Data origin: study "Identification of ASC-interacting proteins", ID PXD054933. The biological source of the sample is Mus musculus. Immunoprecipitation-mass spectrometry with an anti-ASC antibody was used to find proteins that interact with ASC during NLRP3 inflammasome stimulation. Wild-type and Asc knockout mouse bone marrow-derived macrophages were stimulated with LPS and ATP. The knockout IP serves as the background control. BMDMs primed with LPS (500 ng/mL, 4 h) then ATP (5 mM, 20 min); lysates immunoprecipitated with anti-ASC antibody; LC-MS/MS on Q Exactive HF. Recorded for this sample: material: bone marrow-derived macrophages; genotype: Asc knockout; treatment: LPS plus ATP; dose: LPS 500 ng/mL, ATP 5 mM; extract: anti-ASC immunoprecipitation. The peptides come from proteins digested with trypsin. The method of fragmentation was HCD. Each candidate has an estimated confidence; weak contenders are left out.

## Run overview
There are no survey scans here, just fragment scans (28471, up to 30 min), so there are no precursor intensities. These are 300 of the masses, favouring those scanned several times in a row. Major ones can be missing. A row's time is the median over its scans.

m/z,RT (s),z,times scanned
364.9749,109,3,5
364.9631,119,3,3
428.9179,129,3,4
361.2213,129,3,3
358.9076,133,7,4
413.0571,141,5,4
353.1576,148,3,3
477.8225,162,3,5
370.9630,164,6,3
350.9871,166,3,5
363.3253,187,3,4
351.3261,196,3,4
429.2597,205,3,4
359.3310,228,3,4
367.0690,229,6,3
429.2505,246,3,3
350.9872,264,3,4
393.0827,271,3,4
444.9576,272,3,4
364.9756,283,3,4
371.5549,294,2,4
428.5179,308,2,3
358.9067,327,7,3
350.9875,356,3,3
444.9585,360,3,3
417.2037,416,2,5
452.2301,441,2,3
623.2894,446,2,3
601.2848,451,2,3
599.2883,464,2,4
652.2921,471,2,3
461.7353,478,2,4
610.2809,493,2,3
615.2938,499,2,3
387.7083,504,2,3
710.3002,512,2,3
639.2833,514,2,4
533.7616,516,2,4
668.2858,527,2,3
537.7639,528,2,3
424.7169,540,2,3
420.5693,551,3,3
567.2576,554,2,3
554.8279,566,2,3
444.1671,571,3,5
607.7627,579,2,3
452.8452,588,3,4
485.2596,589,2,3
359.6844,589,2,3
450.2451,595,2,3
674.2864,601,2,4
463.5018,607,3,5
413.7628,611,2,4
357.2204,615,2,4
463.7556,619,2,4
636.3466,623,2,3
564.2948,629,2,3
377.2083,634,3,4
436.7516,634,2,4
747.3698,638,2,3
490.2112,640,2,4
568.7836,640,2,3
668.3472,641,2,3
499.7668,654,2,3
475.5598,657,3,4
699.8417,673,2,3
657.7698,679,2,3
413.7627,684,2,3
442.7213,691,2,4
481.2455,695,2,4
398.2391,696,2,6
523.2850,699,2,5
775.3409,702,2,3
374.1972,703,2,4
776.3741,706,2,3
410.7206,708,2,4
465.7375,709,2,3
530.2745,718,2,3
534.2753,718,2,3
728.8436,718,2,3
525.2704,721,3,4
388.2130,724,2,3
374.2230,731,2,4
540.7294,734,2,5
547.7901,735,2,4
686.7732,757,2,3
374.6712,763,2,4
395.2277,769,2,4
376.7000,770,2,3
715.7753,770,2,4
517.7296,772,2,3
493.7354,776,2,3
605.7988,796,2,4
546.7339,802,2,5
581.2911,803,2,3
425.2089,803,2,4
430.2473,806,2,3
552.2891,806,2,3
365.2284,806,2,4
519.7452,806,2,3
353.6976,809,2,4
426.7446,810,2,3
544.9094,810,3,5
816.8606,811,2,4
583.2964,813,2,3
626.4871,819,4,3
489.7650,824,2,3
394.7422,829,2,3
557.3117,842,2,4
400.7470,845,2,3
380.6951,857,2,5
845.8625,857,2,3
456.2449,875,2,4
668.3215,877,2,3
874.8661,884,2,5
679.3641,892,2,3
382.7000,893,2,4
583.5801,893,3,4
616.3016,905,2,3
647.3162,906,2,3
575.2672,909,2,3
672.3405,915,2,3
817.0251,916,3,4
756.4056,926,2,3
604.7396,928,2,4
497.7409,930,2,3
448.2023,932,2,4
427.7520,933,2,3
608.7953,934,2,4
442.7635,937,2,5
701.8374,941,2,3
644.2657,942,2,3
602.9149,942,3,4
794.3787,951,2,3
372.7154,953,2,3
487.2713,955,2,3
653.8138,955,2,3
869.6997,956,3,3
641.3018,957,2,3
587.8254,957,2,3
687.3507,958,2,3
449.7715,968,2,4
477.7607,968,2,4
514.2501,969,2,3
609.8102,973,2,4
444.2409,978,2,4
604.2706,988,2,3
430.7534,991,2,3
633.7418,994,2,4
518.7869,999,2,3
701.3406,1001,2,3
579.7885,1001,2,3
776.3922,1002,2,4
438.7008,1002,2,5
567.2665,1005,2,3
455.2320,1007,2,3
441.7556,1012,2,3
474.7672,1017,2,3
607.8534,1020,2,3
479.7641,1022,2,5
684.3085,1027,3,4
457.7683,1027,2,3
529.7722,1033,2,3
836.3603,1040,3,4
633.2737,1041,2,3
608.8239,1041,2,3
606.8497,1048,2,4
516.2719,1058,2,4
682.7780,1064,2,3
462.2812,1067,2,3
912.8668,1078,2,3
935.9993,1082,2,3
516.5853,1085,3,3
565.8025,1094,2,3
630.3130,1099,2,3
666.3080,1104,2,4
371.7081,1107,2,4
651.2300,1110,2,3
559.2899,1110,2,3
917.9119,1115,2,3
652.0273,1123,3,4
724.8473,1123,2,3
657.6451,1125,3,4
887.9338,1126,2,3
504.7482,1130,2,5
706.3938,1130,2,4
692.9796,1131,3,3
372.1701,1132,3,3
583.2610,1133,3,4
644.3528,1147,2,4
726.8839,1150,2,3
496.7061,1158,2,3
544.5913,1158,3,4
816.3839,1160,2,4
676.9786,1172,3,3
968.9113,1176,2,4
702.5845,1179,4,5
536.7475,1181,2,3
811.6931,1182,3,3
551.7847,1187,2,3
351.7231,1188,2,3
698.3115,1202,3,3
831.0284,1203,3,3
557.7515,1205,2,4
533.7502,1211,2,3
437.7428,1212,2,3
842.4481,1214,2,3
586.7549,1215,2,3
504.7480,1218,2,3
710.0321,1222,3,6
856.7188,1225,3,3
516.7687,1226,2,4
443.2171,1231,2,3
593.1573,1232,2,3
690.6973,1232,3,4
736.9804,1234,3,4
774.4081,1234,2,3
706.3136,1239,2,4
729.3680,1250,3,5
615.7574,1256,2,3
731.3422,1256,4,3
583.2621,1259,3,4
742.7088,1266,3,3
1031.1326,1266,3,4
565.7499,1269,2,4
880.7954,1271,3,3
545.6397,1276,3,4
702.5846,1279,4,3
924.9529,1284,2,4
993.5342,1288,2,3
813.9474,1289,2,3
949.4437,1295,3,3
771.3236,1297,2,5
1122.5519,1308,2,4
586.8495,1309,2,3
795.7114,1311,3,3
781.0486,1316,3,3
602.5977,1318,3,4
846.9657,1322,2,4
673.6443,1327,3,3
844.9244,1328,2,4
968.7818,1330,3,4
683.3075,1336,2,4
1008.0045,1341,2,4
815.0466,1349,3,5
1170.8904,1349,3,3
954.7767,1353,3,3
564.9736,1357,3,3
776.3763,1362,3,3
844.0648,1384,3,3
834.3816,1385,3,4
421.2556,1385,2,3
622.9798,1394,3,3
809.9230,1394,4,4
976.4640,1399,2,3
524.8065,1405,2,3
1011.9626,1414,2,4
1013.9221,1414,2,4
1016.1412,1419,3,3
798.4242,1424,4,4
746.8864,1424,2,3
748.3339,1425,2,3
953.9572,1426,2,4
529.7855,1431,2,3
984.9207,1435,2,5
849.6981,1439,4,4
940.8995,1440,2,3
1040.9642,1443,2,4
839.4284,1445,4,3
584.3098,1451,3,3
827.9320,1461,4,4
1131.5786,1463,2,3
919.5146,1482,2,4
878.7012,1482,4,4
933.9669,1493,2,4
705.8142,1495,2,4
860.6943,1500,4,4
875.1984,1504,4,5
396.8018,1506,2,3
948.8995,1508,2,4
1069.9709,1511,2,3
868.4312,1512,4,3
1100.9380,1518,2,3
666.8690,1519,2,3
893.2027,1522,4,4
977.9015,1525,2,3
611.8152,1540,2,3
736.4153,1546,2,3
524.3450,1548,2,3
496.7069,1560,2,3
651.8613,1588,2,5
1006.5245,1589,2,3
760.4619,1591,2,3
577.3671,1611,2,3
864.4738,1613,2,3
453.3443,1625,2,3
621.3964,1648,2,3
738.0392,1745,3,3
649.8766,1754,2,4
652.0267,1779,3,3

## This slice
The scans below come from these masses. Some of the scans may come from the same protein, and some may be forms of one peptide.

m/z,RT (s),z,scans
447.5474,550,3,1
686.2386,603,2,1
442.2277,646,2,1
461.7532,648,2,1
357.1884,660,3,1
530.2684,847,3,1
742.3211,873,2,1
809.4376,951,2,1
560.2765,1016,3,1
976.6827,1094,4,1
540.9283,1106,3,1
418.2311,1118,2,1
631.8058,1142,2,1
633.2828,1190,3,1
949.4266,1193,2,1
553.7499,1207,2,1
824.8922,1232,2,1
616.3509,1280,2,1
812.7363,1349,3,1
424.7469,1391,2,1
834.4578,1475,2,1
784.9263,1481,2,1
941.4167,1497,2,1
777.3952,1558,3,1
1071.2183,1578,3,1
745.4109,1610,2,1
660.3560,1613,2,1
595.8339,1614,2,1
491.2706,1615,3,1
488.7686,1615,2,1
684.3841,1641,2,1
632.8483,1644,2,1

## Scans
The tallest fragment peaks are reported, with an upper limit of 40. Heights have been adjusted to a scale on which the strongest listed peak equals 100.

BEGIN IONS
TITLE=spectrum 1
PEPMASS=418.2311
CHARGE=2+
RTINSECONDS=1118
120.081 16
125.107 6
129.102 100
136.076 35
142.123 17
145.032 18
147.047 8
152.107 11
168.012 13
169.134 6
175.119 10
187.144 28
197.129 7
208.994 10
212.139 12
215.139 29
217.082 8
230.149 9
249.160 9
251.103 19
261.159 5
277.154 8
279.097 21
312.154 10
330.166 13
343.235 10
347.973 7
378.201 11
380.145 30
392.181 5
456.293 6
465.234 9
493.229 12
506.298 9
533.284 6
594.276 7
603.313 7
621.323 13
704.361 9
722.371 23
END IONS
Proposed peptides:
  LTDM(+15.99)LVK [0.90]
From: Apolipoprotein B-100 (Apob, E9Q414)
Fragment assignments: y1-H2O = 129.102; a2 = 187.144; b2-H2O = 197.129; b2 = 215.139; b3-H2O = 312.154; b3 = 330.166; y4 = 506.298; y5-H2O = 603.313; y5 = 621.323; y6-H2O = 704.361; y6 = 722.371

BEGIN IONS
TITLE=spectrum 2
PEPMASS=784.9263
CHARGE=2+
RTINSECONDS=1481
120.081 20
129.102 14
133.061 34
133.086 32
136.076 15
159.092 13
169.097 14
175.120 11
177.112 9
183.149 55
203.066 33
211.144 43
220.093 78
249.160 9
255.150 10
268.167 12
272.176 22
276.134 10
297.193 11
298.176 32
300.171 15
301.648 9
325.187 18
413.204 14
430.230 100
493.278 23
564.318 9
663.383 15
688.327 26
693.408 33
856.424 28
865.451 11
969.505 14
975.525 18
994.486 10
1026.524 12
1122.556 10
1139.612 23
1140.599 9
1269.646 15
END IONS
Proposed peptides:
  VAPAPAGVFTDIPISN [0.90]
From: Dihydrolipoyllysine-residue acetyltransferase component of pyruvate dehydrogenase complex, mitochondrial (Dlat, Q8BMF4)
Fragment assignments: F immonium = 120.081; y1 = 133.061; y2-NH3 = 203.066; y2 = 220.093; b3 = 268.167; internal PIS = 298.176; internal PAGV = 325.187; y4-NH3 = 413.204; y4 = 430.230; internal PAPAGV = 493.278; b7 = 564.318; b8 = 663.383; b11 = 1026.524; b12 = 1139.612

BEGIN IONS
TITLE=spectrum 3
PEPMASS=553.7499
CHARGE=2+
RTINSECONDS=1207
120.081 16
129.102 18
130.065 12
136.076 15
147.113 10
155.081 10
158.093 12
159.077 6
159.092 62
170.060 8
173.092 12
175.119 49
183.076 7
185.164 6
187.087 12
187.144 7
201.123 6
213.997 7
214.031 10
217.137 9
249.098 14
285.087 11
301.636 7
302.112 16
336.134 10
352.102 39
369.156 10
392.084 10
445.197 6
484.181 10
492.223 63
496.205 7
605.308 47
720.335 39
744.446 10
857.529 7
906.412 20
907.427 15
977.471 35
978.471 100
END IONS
Proposed peptides:
  EAWDLGVC[+58.0055]R [0.90]
From: E3 ubiquitin-protein ligase TRIM21 (Trim21, Q62191)
Fragment assignments: y1-NH3 = 158.093; W immonium = 159.092; a2 = 173.092; y1 = 175.119; b2-H2O = 183.076; internal WD = 302.112; y2 = 336.134; b3-H2O = 369.156; y7-NH3²⁺ = 445.197; b4-H2O = 484.181; y4 = 492.223; y5 = 605.308; y6 = 720.335; y7 = 906.412

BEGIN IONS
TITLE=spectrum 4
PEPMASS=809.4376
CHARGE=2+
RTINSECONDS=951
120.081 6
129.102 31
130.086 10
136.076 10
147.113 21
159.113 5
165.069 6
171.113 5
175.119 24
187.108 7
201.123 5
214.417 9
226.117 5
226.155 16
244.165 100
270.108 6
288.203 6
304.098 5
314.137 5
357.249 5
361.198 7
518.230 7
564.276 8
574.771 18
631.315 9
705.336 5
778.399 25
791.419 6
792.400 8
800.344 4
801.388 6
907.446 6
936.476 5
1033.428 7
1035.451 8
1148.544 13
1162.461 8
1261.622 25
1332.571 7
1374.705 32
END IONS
Proposed peptides:
  KYFHENSELLIPK [0.99]
From: Low affinity immunoglobulin gamma Fc region receptor III-A (Fcgr4, A0A0B4J1G0)
Fragment assignments: F immonium = 120.081; y1-H2O = 129.102; y1-NH3 = 130.086; Y immonium = 136.076; y1 = 147.113; y2-H2O = 226.155; y2 = 244.165; y3 = 357.249; b8²⁺ = 518.230; b9²⁺ = 574.771; b10²⁺ = 631.315; b5 = 705.336; b8 = 1035.451; b9 = 1148.544; b10 = 1261.622; b11 = 1374.705

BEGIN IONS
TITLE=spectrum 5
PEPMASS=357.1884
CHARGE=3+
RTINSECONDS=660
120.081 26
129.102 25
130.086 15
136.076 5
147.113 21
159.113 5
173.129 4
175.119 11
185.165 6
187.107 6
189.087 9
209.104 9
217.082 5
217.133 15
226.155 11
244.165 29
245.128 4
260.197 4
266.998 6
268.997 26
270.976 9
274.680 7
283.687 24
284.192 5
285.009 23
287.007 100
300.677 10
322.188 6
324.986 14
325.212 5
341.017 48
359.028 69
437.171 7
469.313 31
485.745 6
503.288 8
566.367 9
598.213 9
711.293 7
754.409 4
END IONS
Proposed peptides:
  VSEEHDILK [0.90]
From: Hematopoietic lineage cell-specific protein (Hcls1, P49710)
Fragment assignments: y1-H2O = 129.102; y1-NH3 = 130.086; y1 = 147.113; a2 = 159.113; b2 = 187.107; y2 = 260.197; y8²⁺ = 485.745; y6 = 754.409

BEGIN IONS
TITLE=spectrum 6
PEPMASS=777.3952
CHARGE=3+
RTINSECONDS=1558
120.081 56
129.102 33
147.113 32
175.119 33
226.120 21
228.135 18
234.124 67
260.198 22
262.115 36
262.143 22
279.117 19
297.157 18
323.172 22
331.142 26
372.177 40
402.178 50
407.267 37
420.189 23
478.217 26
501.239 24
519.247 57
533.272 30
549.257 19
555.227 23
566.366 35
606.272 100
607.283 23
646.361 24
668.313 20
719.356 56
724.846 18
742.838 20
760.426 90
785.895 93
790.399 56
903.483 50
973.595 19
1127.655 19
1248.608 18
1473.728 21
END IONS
Proposed peptides:
  NFSAIINPPQAC[+58.0055]ILAIGASEDK [0.90]
From: Dihydrolipoyllysine-residue acetyltransferase component of pyruvate dehydrogenase complex, mitochondrial (Dlat, Q8BMF4)
Fragment assignments: F immonium = 120.081; y1-H2O = 129.102; y1 = 147.113; internal PQ = 226.120; internal IN = 228.135; a2 = 234.124; b2 = 262.115; y2 = 262.143; internal PQA = 297.157; internal PPQ = 323.172; b3-H2O = 331.142; b4-H2O = 402.178; b4 = 420.189; y4 = 478.217; b5 = 533.272; y5 = 549.257; internal PPQAC[+58.0055] = 555.227; y6 = 606.272; b6 = 646.361; internal PPQAC[+58.0055]I = 668.313; y7 = 719.356; y15²⁺ = 785.895; y8 = 790.399; y9 = 903.483; y12 = 1248.608; y14 = 1473.728

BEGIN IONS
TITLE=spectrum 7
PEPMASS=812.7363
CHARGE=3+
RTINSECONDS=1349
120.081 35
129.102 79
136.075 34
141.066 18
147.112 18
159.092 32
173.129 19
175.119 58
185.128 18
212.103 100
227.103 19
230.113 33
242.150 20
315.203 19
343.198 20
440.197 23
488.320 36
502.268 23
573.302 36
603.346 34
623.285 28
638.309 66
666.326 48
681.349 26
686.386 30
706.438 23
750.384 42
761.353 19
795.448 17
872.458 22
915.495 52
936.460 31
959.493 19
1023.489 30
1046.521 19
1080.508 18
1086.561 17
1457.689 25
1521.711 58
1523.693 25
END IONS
Proposed peptides:
  ASALAC[+58.0055]LKVPEANSSWM[+15.9949]DTVIR [0.90]
From: Dihydrolipoyllysine-residue acetyltransferase component of pyruvate dehydrogenase complex, mitochondrial (Dlat, Q8BMF4)
Fragment assignments: b2-H2O = 141.066; W immonium = 159.092; y1 = 175.119; internal AL = 185.128; b3-H2O = 212.103; internal PE = 227.103; b3 = 230.113; a4 = 315.203; b4 = 343.198; y4 = 488.320; internal C[+58.0055]LKV = 502.268; y5 = 603.346; y6-CH4SO = 686.386; y6 = 750.384; y13²⁺ = 761.353; y7-CH4SO = 872.458; b9 = 915.495; y7 = 936.460; y8-CH4SO = 959.493; y8 = 1023.489; y9-CH4SO = 1046.521; y13 = 1521.711

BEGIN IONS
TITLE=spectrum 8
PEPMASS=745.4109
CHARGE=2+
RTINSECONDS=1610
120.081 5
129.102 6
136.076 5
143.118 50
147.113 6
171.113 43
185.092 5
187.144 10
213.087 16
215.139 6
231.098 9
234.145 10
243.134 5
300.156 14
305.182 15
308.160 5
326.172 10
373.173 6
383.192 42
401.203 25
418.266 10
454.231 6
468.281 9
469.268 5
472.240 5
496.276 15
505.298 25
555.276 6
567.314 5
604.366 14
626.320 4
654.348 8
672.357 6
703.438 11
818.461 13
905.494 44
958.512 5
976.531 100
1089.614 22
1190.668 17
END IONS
Proposed peptides:
  GLETIASDVVSLASK [0.99]
From: Dihydrolipoyllysine-residue acetyltransferase component of pyruvate dehydrogenase complex, mitochondrial (Dlat, Q8BMF4)
Fragment assignments: y1-H2O = 129.102; a2 = 143.118; y1 = 147.113; b2 = 171.113; internal TI-CO = 187.144; internal ET-H2O = 213.087; internal TI = 215.139; internal ET = 231.098; y2 = 234.145; internal LE = 243.134; b3 = 300.156; y3 = 305.182; internal ASDV = 373.173; b4-H2O = 383.192; b4 = 401.203; y4 = 418.266; b5-H2O = 496.276; y5 = 505.298; b6-H2O = 567.314; y6 = 604.366; b7-H2O = 654.348; b7 = 672.357; y7 = 703.438; y8 = 818.461; y9 = 905.494; y10-H2O = 958.512; y10 = 976.531; y11 = 1089.614; y12 = 1190.668

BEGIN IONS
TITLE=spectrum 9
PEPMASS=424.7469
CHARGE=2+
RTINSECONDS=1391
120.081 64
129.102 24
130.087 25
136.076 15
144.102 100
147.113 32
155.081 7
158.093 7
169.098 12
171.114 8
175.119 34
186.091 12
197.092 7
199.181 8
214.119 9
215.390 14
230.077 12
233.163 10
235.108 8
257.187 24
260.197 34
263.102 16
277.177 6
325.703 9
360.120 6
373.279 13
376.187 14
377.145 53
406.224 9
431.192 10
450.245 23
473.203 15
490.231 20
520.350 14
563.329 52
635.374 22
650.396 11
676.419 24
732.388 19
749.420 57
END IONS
Proposed peptides:
  VNDFIIK [0.99]
From: Dihydrolipoyllysine-residue acetyltransferase component of pyruvate dehydrogenase complex, mitochondrial (Dlat, Q8BMF4)
Fragment assignments: F immonium = 120.081; y1-H2O = 129.102; y1-NH3 = 130.087; y1 = 147.113; b2-NH3 = 197.092; b2 = 214.119; y2 = 260.197; y3 = 373.279; internal DFI = 376.187; internal NDF = 377.145; internal NDFI = 490.231; y4 = 520.350; y5 = 635.374; y6-NH3 = 732.388; y6 = 749.420

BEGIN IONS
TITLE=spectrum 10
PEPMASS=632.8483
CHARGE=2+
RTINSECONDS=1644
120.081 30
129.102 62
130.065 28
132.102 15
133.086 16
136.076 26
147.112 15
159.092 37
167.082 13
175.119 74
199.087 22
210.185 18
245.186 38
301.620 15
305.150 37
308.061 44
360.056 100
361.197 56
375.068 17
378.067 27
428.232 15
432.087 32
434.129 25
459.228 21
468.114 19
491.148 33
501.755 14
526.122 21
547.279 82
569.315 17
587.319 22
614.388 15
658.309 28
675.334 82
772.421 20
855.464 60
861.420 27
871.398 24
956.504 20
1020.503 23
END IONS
Proposed peptides:
  (+27.99)-YLEKPITM(+15.99)LL [0.35]
From: Dihydrolipoyllysine-residue acetyltransferase component of pyruvate dehydrogenase complex, mitochondrial (Dlat, Q8BMF4), if the peptide is right
Fragment assignments: y1 = 132.102; Y immonium = 136.076; y2 = 245.186; b2 = 305.150; b7-H2O²⁺ = 428.232; b8-H2O²⁺ = 501.755; b6 = 772.421; b7-H2O = 855.464; b8-CH4SO = 956.504; b8 = 1020.503

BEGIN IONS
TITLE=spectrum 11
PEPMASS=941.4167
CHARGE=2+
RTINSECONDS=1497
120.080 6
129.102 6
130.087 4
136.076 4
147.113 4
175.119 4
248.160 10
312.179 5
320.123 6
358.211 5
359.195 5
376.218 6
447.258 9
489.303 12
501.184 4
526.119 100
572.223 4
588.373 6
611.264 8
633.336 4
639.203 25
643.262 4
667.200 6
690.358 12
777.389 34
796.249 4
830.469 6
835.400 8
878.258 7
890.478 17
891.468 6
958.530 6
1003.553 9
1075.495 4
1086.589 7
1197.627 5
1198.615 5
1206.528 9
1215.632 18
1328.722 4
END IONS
Proposed peptides:
  GFDVASVMSVTLSC[+58.0055]DHR [0.90]
From: Dihydrolipoyllysine-residue acetyltransferase component of pyruvate dehydrogenase complex, mitochondrial (Dlat, Q8BMF4)
Fragment assignments: F immonium = 120.080; y1 = 175.119; y2 = 312.179; b3 = 320.123; y9 = 1075.495; y10 = 1206.528

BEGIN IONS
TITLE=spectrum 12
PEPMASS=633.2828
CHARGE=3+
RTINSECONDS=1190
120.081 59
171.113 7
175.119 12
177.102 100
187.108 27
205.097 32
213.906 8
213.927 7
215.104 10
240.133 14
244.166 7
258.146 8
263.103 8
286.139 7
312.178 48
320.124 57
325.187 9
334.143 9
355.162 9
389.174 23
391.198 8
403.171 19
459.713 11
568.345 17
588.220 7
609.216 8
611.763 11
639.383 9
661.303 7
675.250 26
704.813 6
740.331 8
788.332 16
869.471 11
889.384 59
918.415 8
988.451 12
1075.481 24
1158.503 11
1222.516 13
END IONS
Compared with scan 11, the neutral mass is about 16.01 Da heavier. Shared peaks include scan 11's b3, y1, y2 and y9. Moved by the same mass: that scan's y10 to 1222.516.
Proposed peptides:
  GFDVASVM[+15.9949]SVTLSC[+58.0055]DHR [0.90]
From: Dihydrolipoyllysine-residue acetyltransferase component of pyruvate dehydrogenase complex, mitochondrial (Dlat, Q8BMF4)
Fragment assignments: F immonium = 120.081; internal VA = 171.113; y1 = 175.119; a2 = 177.102; internal SV = 187.108; b2 = 205.097; internal DV = 215.104; internal VAS-H2O = 240.133; internal VAS = 258.146; internal FD = 263.103; internal DVA = 286.139; y2 = 312.178; b3 = 320.124; internal SVM[+15.9949] = 334.143; y4 = 588.220; y10²⁺ = 611.763; y11²⁺ = 661.303; y5 = 675.250; y12²⁺ = 704.813; y13²⁺ = 740.331; y6 = 788.332; y7 = 889.384; y8 = 988.451; y9 = 1075.481; y10 = 1222.516

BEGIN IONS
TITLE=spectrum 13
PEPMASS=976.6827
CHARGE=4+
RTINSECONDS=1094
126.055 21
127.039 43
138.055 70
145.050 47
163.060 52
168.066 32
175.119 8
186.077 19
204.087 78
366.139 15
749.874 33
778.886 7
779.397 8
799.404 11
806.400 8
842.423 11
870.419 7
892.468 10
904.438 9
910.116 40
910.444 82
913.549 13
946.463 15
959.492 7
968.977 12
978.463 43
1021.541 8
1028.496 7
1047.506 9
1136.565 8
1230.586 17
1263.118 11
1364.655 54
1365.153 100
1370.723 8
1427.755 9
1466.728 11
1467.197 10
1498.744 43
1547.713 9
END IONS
Proposed peptides:
  WFHN(+1378.48)ESLIPHQDANYVIQSAR [0.90]
From: Low affinity immunoglobulin gamma Fc region receptor III-A (Fcgr4, A0A0B4J1G0)
Fragment assignments: HexNAc fragment = 138.055; HexNAc-2H2O = 168.066; y1 = 175.119; HexNAc-H2O = 186.077; HexNAc = 204.087; HexHexNAc = 366.139; y13²⁺ = 749.874; y14²⁺ = 806.400; Y0³⁺ = 842.423; Y1³⁺ = 910.116; Y1³⁺ isotope = 910.444; y9 = 1021.541; y10 = 1136.565; Y0²⁺ = 1263.118; Y1²⁺ = 1364.655; Y1²⁺ isotope = 1365.153; y13 = 1498.744

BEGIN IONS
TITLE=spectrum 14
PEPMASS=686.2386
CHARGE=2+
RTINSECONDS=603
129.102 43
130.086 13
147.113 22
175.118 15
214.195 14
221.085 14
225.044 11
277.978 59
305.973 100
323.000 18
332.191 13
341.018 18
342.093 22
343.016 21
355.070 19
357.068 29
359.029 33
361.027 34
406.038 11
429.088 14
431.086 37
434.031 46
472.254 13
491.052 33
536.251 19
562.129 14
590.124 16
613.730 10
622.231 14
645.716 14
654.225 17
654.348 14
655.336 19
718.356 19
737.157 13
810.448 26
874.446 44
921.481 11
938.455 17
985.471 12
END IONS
Proposed peptides: no confident match

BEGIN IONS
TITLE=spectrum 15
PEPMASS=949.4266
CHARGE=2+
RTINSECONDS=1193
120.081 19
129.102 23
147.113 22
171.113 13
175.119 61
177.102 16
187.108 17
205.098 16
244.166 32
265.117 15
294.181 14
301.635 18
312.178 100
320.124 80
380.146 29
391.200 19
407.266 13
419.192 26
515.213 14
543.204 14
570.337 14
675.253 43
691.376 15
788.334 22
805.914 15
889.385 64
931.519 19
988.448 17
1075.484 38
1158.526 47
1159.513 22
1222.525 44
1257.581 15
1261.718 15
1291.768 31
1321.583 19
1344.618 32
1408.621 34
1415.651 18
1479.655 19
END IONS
Same neutral mass as scan 12, in a different charge state and at about the same time. Recurring here: that scan's y1, y2, y5, y6, y7, y8, y9 and y10.
Proposed peptides:
  GFDVASVM[+15.9949]SVTLSC[+58.0055]DHR [0.90]
From: Dihydrolipoyllysine-residue acetyltransferase component of pyruvate dehydrogenase complex, mitochondrial (Dlat, Q8BMF4)
Fragment assignments: F immonium = 120.081; internal VA = 171.113; y1 = 175.119; a2 = 177.102; internal SV = 187.108; b2 = 205.098; y2 = 312.178; b3 = 320.124; a4 = 391.200; b4 = 419.192; y5 = 675.253; y6 = 788.334; y7 = 889.385; y8 = 988.448; y9 = 1075.484; y10-CH4SO = 1158.526; y10 = 1222.525; y11 = 1321.583; y12-CH4SO = 1344.618; y12 = 1408.621; y13-CH4SO = 1415.651; y13 = 1479.655

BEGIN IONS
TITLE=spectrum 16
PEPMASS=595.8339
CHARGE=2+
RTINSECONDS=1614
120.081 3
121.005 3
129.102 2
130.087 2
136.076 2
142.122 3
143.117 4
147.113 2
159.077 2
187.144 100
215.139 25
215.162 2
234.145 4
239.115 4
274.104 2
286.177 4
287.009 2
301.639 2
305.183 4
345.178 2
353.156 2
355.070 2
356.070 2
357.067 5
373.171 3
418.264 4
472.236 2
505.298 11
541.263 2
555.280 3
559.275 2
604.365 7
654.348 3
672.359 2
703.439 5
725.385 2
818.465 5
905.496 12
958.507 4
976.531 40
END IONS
Relative to scan 8, the neutral mass is about 299.15 Da lighter. Shared peaks include scan 8's y3, y4, y5, y6, y7, y8, y9 and y10.
Proposed peptides:
  TIASDVVSLASK [0.99]
From: Dihydrolipoyllysine-residue acetyltransferase component of pyruvate dehydrogenase complex, mitochondrial (Dlat, Q8BMF4)
Fragment assignments: y1-H2O = 129.102; y1-NH3 = 130.087; y1 = 147.113; internal AS = 159.077; a2 = 187.144; b2 = 215.139; y2 = 234.145; internal ASD = 274.104; b3 = 286.177; y3 = 305.183; internal ASDV = 373.171; y4 = 418.264; y5 = 505.298; y6 = 604.365; y7 = 703.439; y8 = 818.465; y9 = 905.496; y10 = 976.531

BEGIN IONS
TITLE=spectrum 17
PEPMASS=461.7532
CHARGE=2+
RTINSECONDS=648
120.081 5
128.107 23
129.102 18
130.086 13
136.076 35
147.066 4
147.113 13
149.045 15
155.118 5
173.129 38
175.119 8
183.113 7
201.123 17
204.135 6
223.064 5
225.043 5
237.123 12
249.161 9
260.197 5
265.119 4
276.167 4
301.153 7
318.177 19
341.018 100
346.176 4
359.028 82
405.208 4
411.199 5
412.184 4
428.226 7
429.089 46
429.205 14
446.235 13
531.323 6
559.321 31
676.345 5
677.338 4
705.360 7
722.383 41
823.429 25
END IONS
Proposed peptides:
  VTYLQNGK [0.99]
From: Low affinity immunoglobulin gamma Fc region receptor III-A (Fcgr4, A0A0B4J1G0)
Fragment assignments: y1-H2O = 129.102; y1-NH3 = 130.086; Y immonium = 136.076; y1 = 147.113; a2 = 173.129; b2-H2O = 183.113; b2 = 201.123; y2 = 204.135; internal TY-CO = 237.123; internal TY = 265.119; y3-NH3 = 301.153; y3 = 318.177; b3-H2O = 346.176; y4-H2O = 428.226; y4-NH3 = 429.205; y4 = 446.235; y5 = 559.321; y6-NH3 = 705.360; y6 = 722.383; y7 = 823.429

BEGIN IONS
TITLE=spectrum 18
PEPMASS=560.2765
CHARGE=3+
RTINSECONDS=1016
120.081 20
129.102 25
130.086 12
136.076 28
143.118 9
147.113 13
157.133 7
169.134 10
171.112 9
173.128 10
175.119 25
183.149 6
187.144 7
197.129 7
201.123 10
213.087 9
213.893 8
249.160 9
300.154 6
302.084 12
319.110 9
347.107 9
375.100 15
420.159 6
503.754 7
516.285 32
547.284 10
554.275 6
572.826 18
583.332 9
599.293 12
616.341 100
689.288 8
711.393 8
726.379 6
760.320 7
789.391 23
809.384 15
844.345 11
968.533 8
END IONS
Proposed peptides: unknown

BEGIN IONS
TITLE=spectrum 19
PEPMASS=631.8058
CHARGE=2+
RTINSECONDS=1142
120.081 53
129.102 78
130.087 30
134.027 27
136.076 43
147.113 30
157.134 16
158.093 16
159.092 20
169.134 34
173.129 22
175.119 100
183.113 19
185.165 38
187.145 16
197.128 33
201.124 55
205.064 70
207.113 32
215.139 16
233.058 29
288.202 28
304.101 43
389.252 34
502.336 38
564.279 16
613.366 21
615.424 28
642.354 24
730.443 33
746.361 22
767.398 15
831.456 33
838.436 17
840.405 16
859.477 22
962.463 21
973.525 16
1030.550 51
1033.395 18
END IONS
Proposed peptides:
  C[+58.0055]AGNEDIITLR [0.90]
From: Proliferating cell nuclear antigen (Pcna, P17918)
Fragment assignments: a1 = 134.027; y1-NH3 = 158.093; y1 = 175.119; a2 = 205.064; b2 = 233.058; y2 = 288.202; y3 = 389.252; y4 = 502.336; y5 = 615.424; y6 = 730.443; y7 = 859.477; y8 = 973.525; y9 = 1030.550

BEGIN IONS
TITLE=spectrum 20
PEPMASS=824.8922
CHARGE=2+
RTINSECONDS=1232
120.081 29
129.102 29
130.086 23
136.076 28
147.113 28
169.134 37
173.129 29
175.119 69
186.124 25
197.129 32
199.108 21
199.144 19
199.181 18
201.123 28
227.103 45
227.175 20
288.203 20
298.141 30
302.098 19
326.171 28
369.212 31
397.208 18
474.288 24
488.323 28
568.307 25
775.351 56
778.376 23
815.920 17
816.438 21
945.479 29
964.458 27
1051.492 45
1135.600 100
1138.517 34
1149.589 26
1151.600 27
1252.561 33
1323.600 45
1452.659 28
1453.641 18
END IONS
Proposed peptides:
  VPEANSSWM(+15.99)DT(+27.99)VIR [0.70]
From: Dihydrolipoyllysine-residue acetyltransferase component of pyruvate dehydrogenase complex, mitochondrial (Dlat, Q8BMF4), if the peptide is right
Fragment assignments: a2 = 169.134; y1 = 175.119; b2 = 197.129; internal PE-CO = 199.108; internal PE = 227.103; y2 = 288.203; internal PEA = 298.141; b3 = 326.171; a4 = 369.212; b4 = 397.208; y13²⁺ = 775.351; y6 = 778.376; y7 = 964.458; y8 = 1051.492; y9 = 1138.517; y10 = 1252.561; y11 = 1323.600

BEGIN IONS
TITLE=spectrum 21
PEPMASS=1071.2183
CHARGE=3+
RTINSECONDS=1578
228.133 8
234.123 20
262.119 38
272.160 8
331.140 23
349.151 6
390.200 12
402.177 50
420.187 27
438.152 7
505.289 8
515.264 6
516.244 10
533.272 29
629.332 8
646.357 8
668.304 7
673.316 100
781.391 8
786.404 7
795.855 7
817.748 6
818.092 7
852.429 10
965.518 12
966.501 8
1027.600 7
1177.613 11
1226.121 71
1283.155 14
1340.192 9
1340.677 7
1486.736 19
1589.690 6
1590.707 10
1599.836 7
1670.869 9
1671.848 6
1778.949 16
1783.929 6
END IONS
Proposed peptides:
  NFSAIINPPQAC[+58.0055]ILAIGASEDKLIPADNEK via the M+1 peak [0.90]
From: Dihydrolipoyllysine-residue acetyltransferase component of pyruvate dehydrogenase complex, mitochondrial (Dlat, Q8BMF4)
Fragment assignments: internal IN = 228.133; a2 = 234.123; b2 = 262.119; internal SAI = 272.160; b3-H2O = 331.140; b3 = 349.151; y3 = 390.200; b4-H2O = 402.177; b4 = 420.187; y9-H2O²⁺ = 505.289; b5-H2O = 515.264; b5-NH3 = 516.244; b5 = 533.272; b6-NH3 = 629.332; b6 = 646.357; internal PPQAC[+58.0055]I = 668.304; y6 = 673.316; y7 = 786.404; y22²⁺ = 1177.613; y23²⁺ = 1226.121; y24²⁺ = 1283.155; y12-H2O = 1340.677; y14 = 1486.736; y15 = 1599.836; y16 = 1670.869; y17 = 1783.929

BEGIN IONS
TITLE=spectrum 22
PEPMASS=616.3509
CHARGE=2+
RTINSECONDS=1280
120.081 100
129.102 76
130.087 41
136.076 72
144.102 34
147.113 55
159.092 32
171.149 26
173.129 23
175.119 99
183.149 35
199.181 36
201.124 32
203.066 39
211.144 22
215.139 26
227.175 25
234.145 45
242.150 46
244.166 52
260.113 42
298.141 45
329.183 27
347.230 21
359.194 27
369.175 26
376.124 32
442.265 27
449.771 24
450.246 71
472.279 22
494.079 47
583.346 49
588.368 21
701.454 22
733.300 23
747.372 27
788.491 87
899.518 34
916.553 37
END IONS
Proposed peptides:
  DSLQSLQLLSK [0.99]
From: RAS protein activator like-3 (Rasal3, Q8C2K5)
Fragment assignments: y1-H2O = 129.102; y1-NH3 = 130.087; y1 = 147.113; b2 = 203.066; y2 = 234.145; b3-H2O = 298.141; internal SLQ = 329.183; y3 = 347.230; internal LQSL = 442.265; y8-H2O²⁺ = 449.771; y5 = 588.368; y6 = 701.454; y7 = 788.491; y8-NH3 = 899.518; y8 = 916.553

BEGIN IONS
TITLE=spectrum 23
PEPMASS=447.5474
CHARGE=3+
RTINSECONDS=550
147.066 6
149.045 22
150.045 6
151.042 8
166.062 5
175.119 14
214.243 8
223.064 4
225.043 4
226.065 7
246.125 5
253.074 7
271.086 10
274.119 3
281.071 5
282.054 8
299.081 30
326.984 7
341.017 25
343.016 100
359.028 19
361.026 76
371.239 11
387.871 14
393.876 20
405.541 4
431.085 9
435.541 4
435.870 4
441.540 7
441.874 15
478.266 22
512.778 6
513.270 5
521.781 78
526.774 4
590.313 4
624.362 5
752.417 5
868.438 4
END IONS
Proposed peptides:
  C[+58.0055]HSWQNRPVR [0.90]
From: Low affinity immunoglobulin gamma Fc region receptor III-A (Fcgr4, A0A0B4J1G0)
Fragment assignments: b2²⁺ = 150.045; y1 = 175.119; a2 = 271.086; b2-H2O = 281.071; b2 = 299.081; y3 = 371.239; y9³⁺ = 393.876; prec-H2O³⁺ = 441.540; prec-NH3³⁺ = 441.874; y7²⁺ = 478.266; y8-H2O²⁺ = 512.778; y8-NH3²⁺ = 513.270; y8²⁺ = 521.781; y9²⁺ = 590.313; y5-NH3 = 624.362; y6-NH3 = 752.417

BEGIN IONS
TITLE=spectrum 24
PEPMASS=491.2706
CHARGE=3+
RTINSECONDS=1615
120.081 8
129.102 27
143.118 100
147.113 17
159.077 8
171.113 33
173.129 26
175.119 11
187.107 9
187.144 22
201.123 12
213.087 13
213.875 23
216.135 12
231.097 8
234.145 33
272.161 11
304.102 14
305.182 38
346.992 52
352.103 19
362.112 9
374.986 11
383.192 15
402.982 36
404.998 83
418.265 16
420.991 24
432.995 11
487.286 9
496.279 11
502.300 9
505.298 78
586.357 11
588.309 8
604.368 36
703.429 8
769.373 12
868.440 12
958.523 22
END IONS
Proposed peptides:
  GLETIAS(-18.01)DVVSLASK [0.45]
  GLETIASD(-18.01)VVSLASK [0.30]
  GLET(-18.01)IASDVVSLASK [0.05]
  GLE(-18.01)TIASDVVSLASK [0.05]
Too few site-determining ions to place the modification firmly.
From: Dihydrolipoyllysine-residue acetyltransferase component of pyruvate dehydrogenase complex, mitochondrial (Dlat, Q8BMF4)
Fragment assignments (first sequence): y1-H2O = 129.102; a2 = 143.118; y1 = 147.113; internal AS = 159.077; b2 = 171.113; internal VS = 187.107; y4-NH3²⁺ = 201.123; internal ET-H2O = 213.087; y2-H2O = 216.135; internal ET = 231.097; y2 = 234.145; a3 = 272.161; y3 = 305.182; b4-H2O = 383.192; y4 = 418.265; y5-H2O = 487.286; b5-H2O = 496.279; y5 = 505.298; y6-H2O = 586.357; y6 = 604.368; y7 = 703.429; b8 = 769.373; b9 = 868.440; y10 = 958.523

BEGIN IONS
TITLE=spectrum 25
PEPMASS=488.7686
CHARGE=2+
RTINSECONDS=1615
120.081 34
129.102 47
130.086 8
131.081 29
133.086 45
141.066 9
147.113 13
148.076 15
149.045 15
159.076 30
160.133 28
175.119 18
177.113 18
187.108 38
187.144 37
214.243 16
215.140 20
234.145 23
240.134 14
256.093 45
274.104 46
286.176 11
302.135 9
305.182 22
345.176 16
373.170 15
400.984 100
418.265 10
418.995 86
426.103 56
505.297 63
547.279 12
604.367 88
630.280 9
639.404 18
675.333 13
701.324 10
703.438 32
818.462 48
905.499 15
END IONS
Relative to scan 16, this peptide measures about 214.13 Da lighter. Recurring here: scan 16's y2, y3, y4, y5, y6, y7, y8 and y9.
Proposed peptides:
  ASDVVSLASK [0.99]
From: Dihydrolipoyllysine-residue acetyltransferase component of pyruvate dehydrogenase complex, mitochondrial (Dlat, Q8BMF4)
Fragment assignments: y1-H2O = 129.102; y1-NH3 = 130.086; a2 = 131.081; b2-H2O = 141.066; y1 = 147.113; b2 = 159.076; internal VS = 187.108; y2 = 234.145; b3-H2O = 256.093; b3 = 274.104; internal VVS = 286.176; internal SDV = 302.135; y3 = 305.182; a4 = 345.176; b4 = 373.170; y4 = 418.265; y5 = 505.297; y6 = 604.367; y7 = 703.438; y8 = 818.462; y9 = 905.499

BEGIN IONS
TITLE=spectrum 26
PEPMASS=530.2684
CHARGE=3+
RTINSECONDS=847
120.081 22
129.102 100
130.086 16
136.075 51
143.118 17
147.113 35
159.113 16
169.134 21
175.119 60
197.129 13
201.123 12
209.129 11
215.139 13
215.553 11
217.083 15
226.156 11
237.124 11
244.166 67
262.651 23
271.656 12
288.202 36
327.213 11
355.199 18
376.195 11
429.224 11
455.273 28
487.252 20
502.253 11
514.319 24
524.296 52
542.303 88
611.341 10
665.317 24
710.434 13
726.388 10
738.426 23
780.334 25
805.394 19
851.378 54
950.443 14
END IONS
Proposed peptides:
  RGLQSPVADYEEPK [0.99]
From: Low affinity immunoglobulin gamma Fc region receptor III-A (Fcgr4, A0A0B4J1G0)
Fragment assignments: y1-H2O = 129.102; y1-NH3 = 130.086; Y immonium = 136.075; y1 = 147.113; internal PV-CO = 169.134; internal PV = 197.129; y2-H2O = 226.156; y2 = 244.166; b5-H2O²⁺ = 262.651; b5²⁺ = 271.656; b3 = 327.213; y3-H2O = 355.199; b4 = 455.273; y4 = 502.253; b5-H2O = 524.296; b5 = 542.303; y5 = 665.317; a7 = 710.434; b7 = 738.426; y6 = 780.334; y7 = 851.378; y8 = 950.443

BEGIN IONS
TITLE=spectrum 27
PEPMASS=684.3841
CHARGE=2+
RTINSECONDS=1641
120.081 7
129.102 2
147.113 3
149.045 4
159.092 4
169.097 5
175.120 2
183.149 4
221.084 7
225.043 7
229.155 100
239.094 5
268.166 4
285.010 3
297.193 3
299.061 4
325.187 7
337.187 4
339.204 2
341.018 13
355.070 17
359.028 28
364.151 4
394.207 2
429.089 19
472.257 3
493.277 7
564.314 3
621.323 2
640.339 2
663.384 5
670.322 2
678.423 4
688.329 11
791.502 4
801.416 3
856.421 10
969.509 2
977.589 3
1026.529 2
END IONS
Against scan 2, this peptide measures about 201.08 Da lighter. The peaks in common include that scan's b3, b7, b8 and b11.
Proposed peptides:
  VAPAPAGVFTDIPI [0.85]
From: Dihydrolipoyllysine-residue acetyltransferase component of pyruvate dehydrogenase complex, mitochondrial (Dlat, Q8BMF4)
Fragment assignments: F immonium = 120.081; y2 = 229.155; b3 = 268.166; internal PAGV = 325.187; internal APAP = 337.187; b4 = 339.204; internal FTD = 364.151; internal PAPAG = 394.207; internal PAGVF = 472.257; internal PAPAGV = 493.277; b7 = 564.314; b8 = 663.384; b11 = 1026.529

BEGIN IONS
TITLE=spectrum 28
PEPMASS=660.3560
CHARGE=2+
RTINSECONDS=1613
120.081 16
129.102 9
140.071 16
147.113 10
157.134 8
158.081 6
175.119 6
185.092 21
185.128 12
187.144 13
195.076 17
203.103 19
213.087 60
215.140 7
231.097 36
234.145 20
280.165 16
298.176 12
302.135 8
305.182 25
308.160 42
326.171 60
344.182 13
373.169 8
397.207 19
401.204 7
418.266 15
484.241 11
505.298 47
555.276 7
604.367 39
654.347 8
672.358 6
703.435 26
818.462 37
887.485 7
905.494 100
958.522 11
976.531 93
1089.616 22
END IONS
Relative to scan 16, the neutral mass is about 129.04 Da heavier. Shared peaks include that scan's y3, y4, y5, y6, y7, y8, y9 and y10. Shifted by that mass: scan 16's b2 to 344.182 (b3 here).
Proposed peptides:
  ETIASDVVSLASK [0.99]
From: Dihydrolipoyllysine-residue acetyltransferase component of pyruvate dehydrogenase complex, mitochondrial (Dlat, Q8BMF4)
Fragment assignments: y1-H2O = 129.102; y1 = 147.113; internal IA-CO = 157.134; internal IA = 185.128; internal TI-CO = 187.144; a2 = 203.103; b2-H2O = 213.087; internal TI = 215.140; b2 = 231.097; y2 = 234.145; internal SDV = 302.135; y3 = 305.182; b3-H2O = 326.171; b3 = 344.182; internal ASDV = 373.169; b4-H2O = 397.207; internal SDVV = 401.204; y4 = 418.266; b5-H2O = 484.241; y5 = 505.298; y6 = 604.367; y7 = 703.435; y8 = 818.462; y9-H2O = 887.485; y9 = 905.494; y10-H2O = 958.522; y10 = 976.531; y11 = 1089.616

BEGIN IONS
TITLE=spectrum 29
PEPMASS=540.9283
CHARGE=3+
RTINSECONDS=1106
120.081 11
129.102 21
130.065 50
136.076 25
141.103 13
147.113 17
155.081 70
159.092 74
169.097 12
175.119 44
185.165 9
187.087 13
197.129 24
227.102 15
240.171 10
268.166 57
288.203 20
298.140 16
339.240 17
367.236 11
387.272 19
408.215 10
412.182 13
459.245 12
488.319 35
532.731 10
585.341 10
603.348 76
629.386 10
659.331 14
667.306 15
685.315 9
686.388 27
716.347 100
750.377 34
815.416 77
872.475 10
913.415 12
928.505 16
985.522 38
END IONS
Against scan 7, the neutral mass is about 815.42 Da lighter. The peaks in common include scan 7's y1, y4, y5 and y6.
Proposed peptides:
  VPEANSSWM(+15.99)DTVIR [0.99]
From: Dihydrolipoyllysine-residue acetyltransferase component of pyruvate dehydrogenase complex, mitochondrial (Dlat, Q8BMF4)
Fragment assignments: W immonium = 159.092; y1 = 175.119; b2 = 197.129; y2 = 288.203; internal PEA = 298.140; y3 = 387.272; internal PEAN = 412.182; y4 = 488.319; y5-H2O = 585.341; y5 = 603.348; b7-H2O = 667.306; b7 = 685.315; y6-CH4SO = 686.388; y6 = 750.377

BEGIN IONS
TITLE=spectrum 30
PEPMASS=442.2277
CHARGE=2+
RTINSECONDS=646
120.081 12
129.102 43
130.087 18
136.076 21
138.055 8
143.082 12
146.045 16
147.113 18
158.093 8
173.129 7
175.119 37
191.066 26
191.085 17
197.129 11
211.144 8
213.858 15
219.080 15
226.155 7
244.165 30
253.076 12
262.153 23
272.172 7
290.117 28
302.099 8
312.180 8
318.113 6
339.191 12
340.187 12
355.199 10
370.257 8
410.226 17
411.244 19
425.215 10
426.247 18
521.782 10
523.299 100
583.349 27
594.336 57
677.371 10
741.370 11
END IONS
Proposed peptides:
  AAM(+15.99)APPGPR [0.99]
From: Dihydrolipoyllysine-residue acetyltransferase component of pyruvate dehydrogenase complex, mitochondrial (Dlat, Q8BMF4)
Fragment assignments: b2 = 143.082; y1-NH3 = 158.093; y1 = 175.119; internal AM(+15.99)-CO = 191.085; internal AM(+15.99) = 219.080; y5²⁺ = 262.153; y2 = 272.172; b3 = 290.117; prec-CH4SO²⁺ = 410.226; y4 = 426.247; y5 = 523.299; y6 = 594.336; y7-CH4SO = 677.371; y7 = 741.370

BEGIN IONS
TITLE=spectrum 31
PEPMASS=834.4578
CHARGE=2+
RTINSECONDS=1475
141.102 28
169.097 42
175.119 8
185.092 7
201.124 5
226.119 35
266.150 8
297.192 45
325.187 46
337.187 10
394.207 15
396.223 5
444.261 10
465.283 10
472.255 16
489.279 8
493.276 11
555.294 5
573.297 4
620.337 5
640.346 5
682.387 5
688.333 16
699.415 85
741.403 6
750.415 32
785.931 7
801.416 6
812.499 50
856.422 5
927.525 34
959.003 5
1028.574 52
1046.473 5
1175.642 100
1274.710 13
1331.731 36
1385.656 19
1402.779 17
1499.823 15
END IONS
Proposed peptides:
  PAPAGVFTDIPISNIR [0.99]
From: Dihydrolipoyllysine-residue acetyltransferase component of pyruvate dehydrogenase complex, mitochondrial (Dlat, Q8BMF4)
Fragment assignments: a2 = 141.102; b2 = 169.097; y1 = 175.119; internal IS = 201.124; internal PAG = 226.119; b3 = 266.150; internal PAGV = 325.187; b4 = 337.187; b5 = 394.207; a6 = 465.283; y4-NH3 = 472.255; y4 = 489.279; b6 = 493.276; b7 = 640.346; y6-NH3 = 682.387; y6 = 699.415; y14²⁺ = 750.415; y15²⁺ = 785.931; y7 = 812.499; b9 = 856.422; y8 = 927.525; y9 = 1028.574; y10 = 1175.642; y11 = 1274.710; y12 = 1331.731; y13 = 1402.779; y14 = 1499.823

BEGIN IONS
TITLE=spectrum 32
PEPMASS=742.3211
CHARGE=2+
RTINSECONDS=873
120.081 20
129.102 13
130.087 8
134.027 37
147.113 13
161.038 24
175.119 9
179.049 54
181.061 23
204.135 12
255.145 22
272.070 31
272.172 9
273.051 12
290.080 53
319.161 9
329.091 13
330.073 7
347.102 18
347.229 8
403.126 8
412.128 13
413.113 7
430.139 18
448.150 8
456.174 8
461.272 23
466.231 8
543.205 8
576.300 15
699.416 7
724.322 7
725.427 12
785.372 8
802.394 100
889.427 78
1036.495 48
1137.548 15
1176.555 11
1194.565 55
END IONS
Proposed peptides:
  C[+58.0055]QGTFSPEDNSIK [0.90]
From: Low affinity immunoglobulin gamma Fc region receptor III-A (Fcgr4, A0A0B4J1G0)
Fragment assignments: F immonium = 120.081; y1-H2O = 129.102; y1-NH3 = 130.087; a1 = 134.027; y1 = 147.113; b2-H2O = 272.070; b2-NH3 = 273.051; b2 = 290.080; b3-H2O = 329.091; b3-NH3 = 330.073; b3 = 347.102; y3 = 347.229; b4-H2O = 430.139; b4 = 448.150; internal PEDN = 456.174; y4 = 461.272; internal PEDNS = 543.205; y5 = 576.300; y7-NH3 = 785.372; y7 = 802.394; y8 = 889.427; y9 = 1036.495; y10 = 1137.548; y11-H2O = 1176.555; y11 = 1194.565

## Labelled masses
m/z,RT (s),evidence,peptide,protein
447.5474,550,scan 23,C[+58.0055]HSWQNRPVR,Fcgr4
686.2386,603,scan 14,unknown,-
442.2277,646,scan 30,AAM(+15.99)APPGPR,Dlat
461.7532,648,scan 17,VTYLQNGK,Fcgr4
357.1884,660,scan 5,VSEEHDILK,Hcls1
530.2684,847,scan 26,RGLQSPVADYEEPK,Fcgr4
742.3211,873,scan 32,C[+58.0055]QGTFSPEDNSIK,Fcgr4
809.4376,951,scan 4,KYFHENSELLIPK,Fcgr4
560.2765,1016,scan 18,unknown,-
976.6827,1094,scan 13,WFHN(+1378.48)ESLIPHQDANYVIQSAR,Fcgr4
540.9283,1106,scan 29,VPEANSSWM(+15.99)DTVIR,Dlat
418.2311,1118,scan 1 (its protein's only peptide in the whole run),LTDM(+15.99)LVK,Apob (rests on one peptide)
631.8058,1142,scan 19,C[+58.0055]AGNEDIITLR,Pcna
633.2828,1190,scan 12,GFDVASVM[+15.9949]SVTLSC[+58.0055]DHR,Dlat
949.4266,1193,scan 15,GFDVASVM[+15.9949]SVTLSC[+58.0055]DHR,Dlat
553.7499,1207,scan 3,EAWDLGVC[+58.0055]R,Trim21
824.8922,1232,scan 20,VPEANSSWM(+15.99)DT(+27.99)VIR (uncertain),"Dlat, if the peptide is right"
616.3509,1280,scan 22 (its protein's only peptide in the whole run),DSLQSLQLLSK,Rasal3 (rests on one peptide)
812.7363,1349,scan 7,ASALAC[+58.0055]LKVPEANSSWM[+15.9949]DTVIR,Dlat
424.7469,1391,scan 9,VNDFIIK,Dlat
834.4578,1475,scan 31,PAPAGVFTDIPISNIR,Dlat
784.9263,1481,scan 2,VAPAPAGVFTDIPISN,Dlat
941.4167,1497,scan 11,GFDVASVMSVTLSC[+58.0055]DHR,Dlat
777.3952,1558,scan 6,NFSAIINPPQAC[+58.0055]ILAIGASEDK,Dlat
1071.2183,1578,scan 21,NFSAIINPPQAC[+58.0055]ILAIGASEDKLIPADNEK via the M+1 peak,Dlat
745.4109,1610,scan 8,GLETIASDVVSLASK,Dlat
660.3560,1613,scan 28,ETIASDVVSLASK,Dlat
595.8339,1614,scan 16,TIASDVVSLASK,Dlat
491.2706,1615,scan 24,GLETIAS(-18.01)DVVSLASK (site uncertain),Dlat
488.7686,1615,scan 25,ASDVVSLASK,Dlat
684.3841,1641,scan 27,VAPAPAGVFTDIPI,Dlat
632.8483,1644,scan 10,(+27.99)-YLEKPITM(+15.99)LL (only a guess),"Dlat, if the peptide is right"

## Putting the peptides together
- Scans 2, 6, 7, 8, 9, 11, 12, 15, 16, 21, 24, 25, 27, 28, 29, 30 and 31: 14 peptides of Dihydrolipoyllysine-residue acetyltransferase component of pyruvate dehydrogenase complex, mitochondrial (Dlat, Q8BMF4). These scans cover residues 398-424, 471-499, 528-542 and 570-616 of its 642 residues. Scans 10 and 20 may belong here too.
- Scans 4, 13, 17, 23, 26 and 32: 6 peptides of Low affinity immunoglobulin gamma Fc region receptor III-A (Fcgr4, A0A0B4J1G0). These scans cover residues 46-79, 127-136, 138-145, 148-160 and 226-239 of its 249 residues.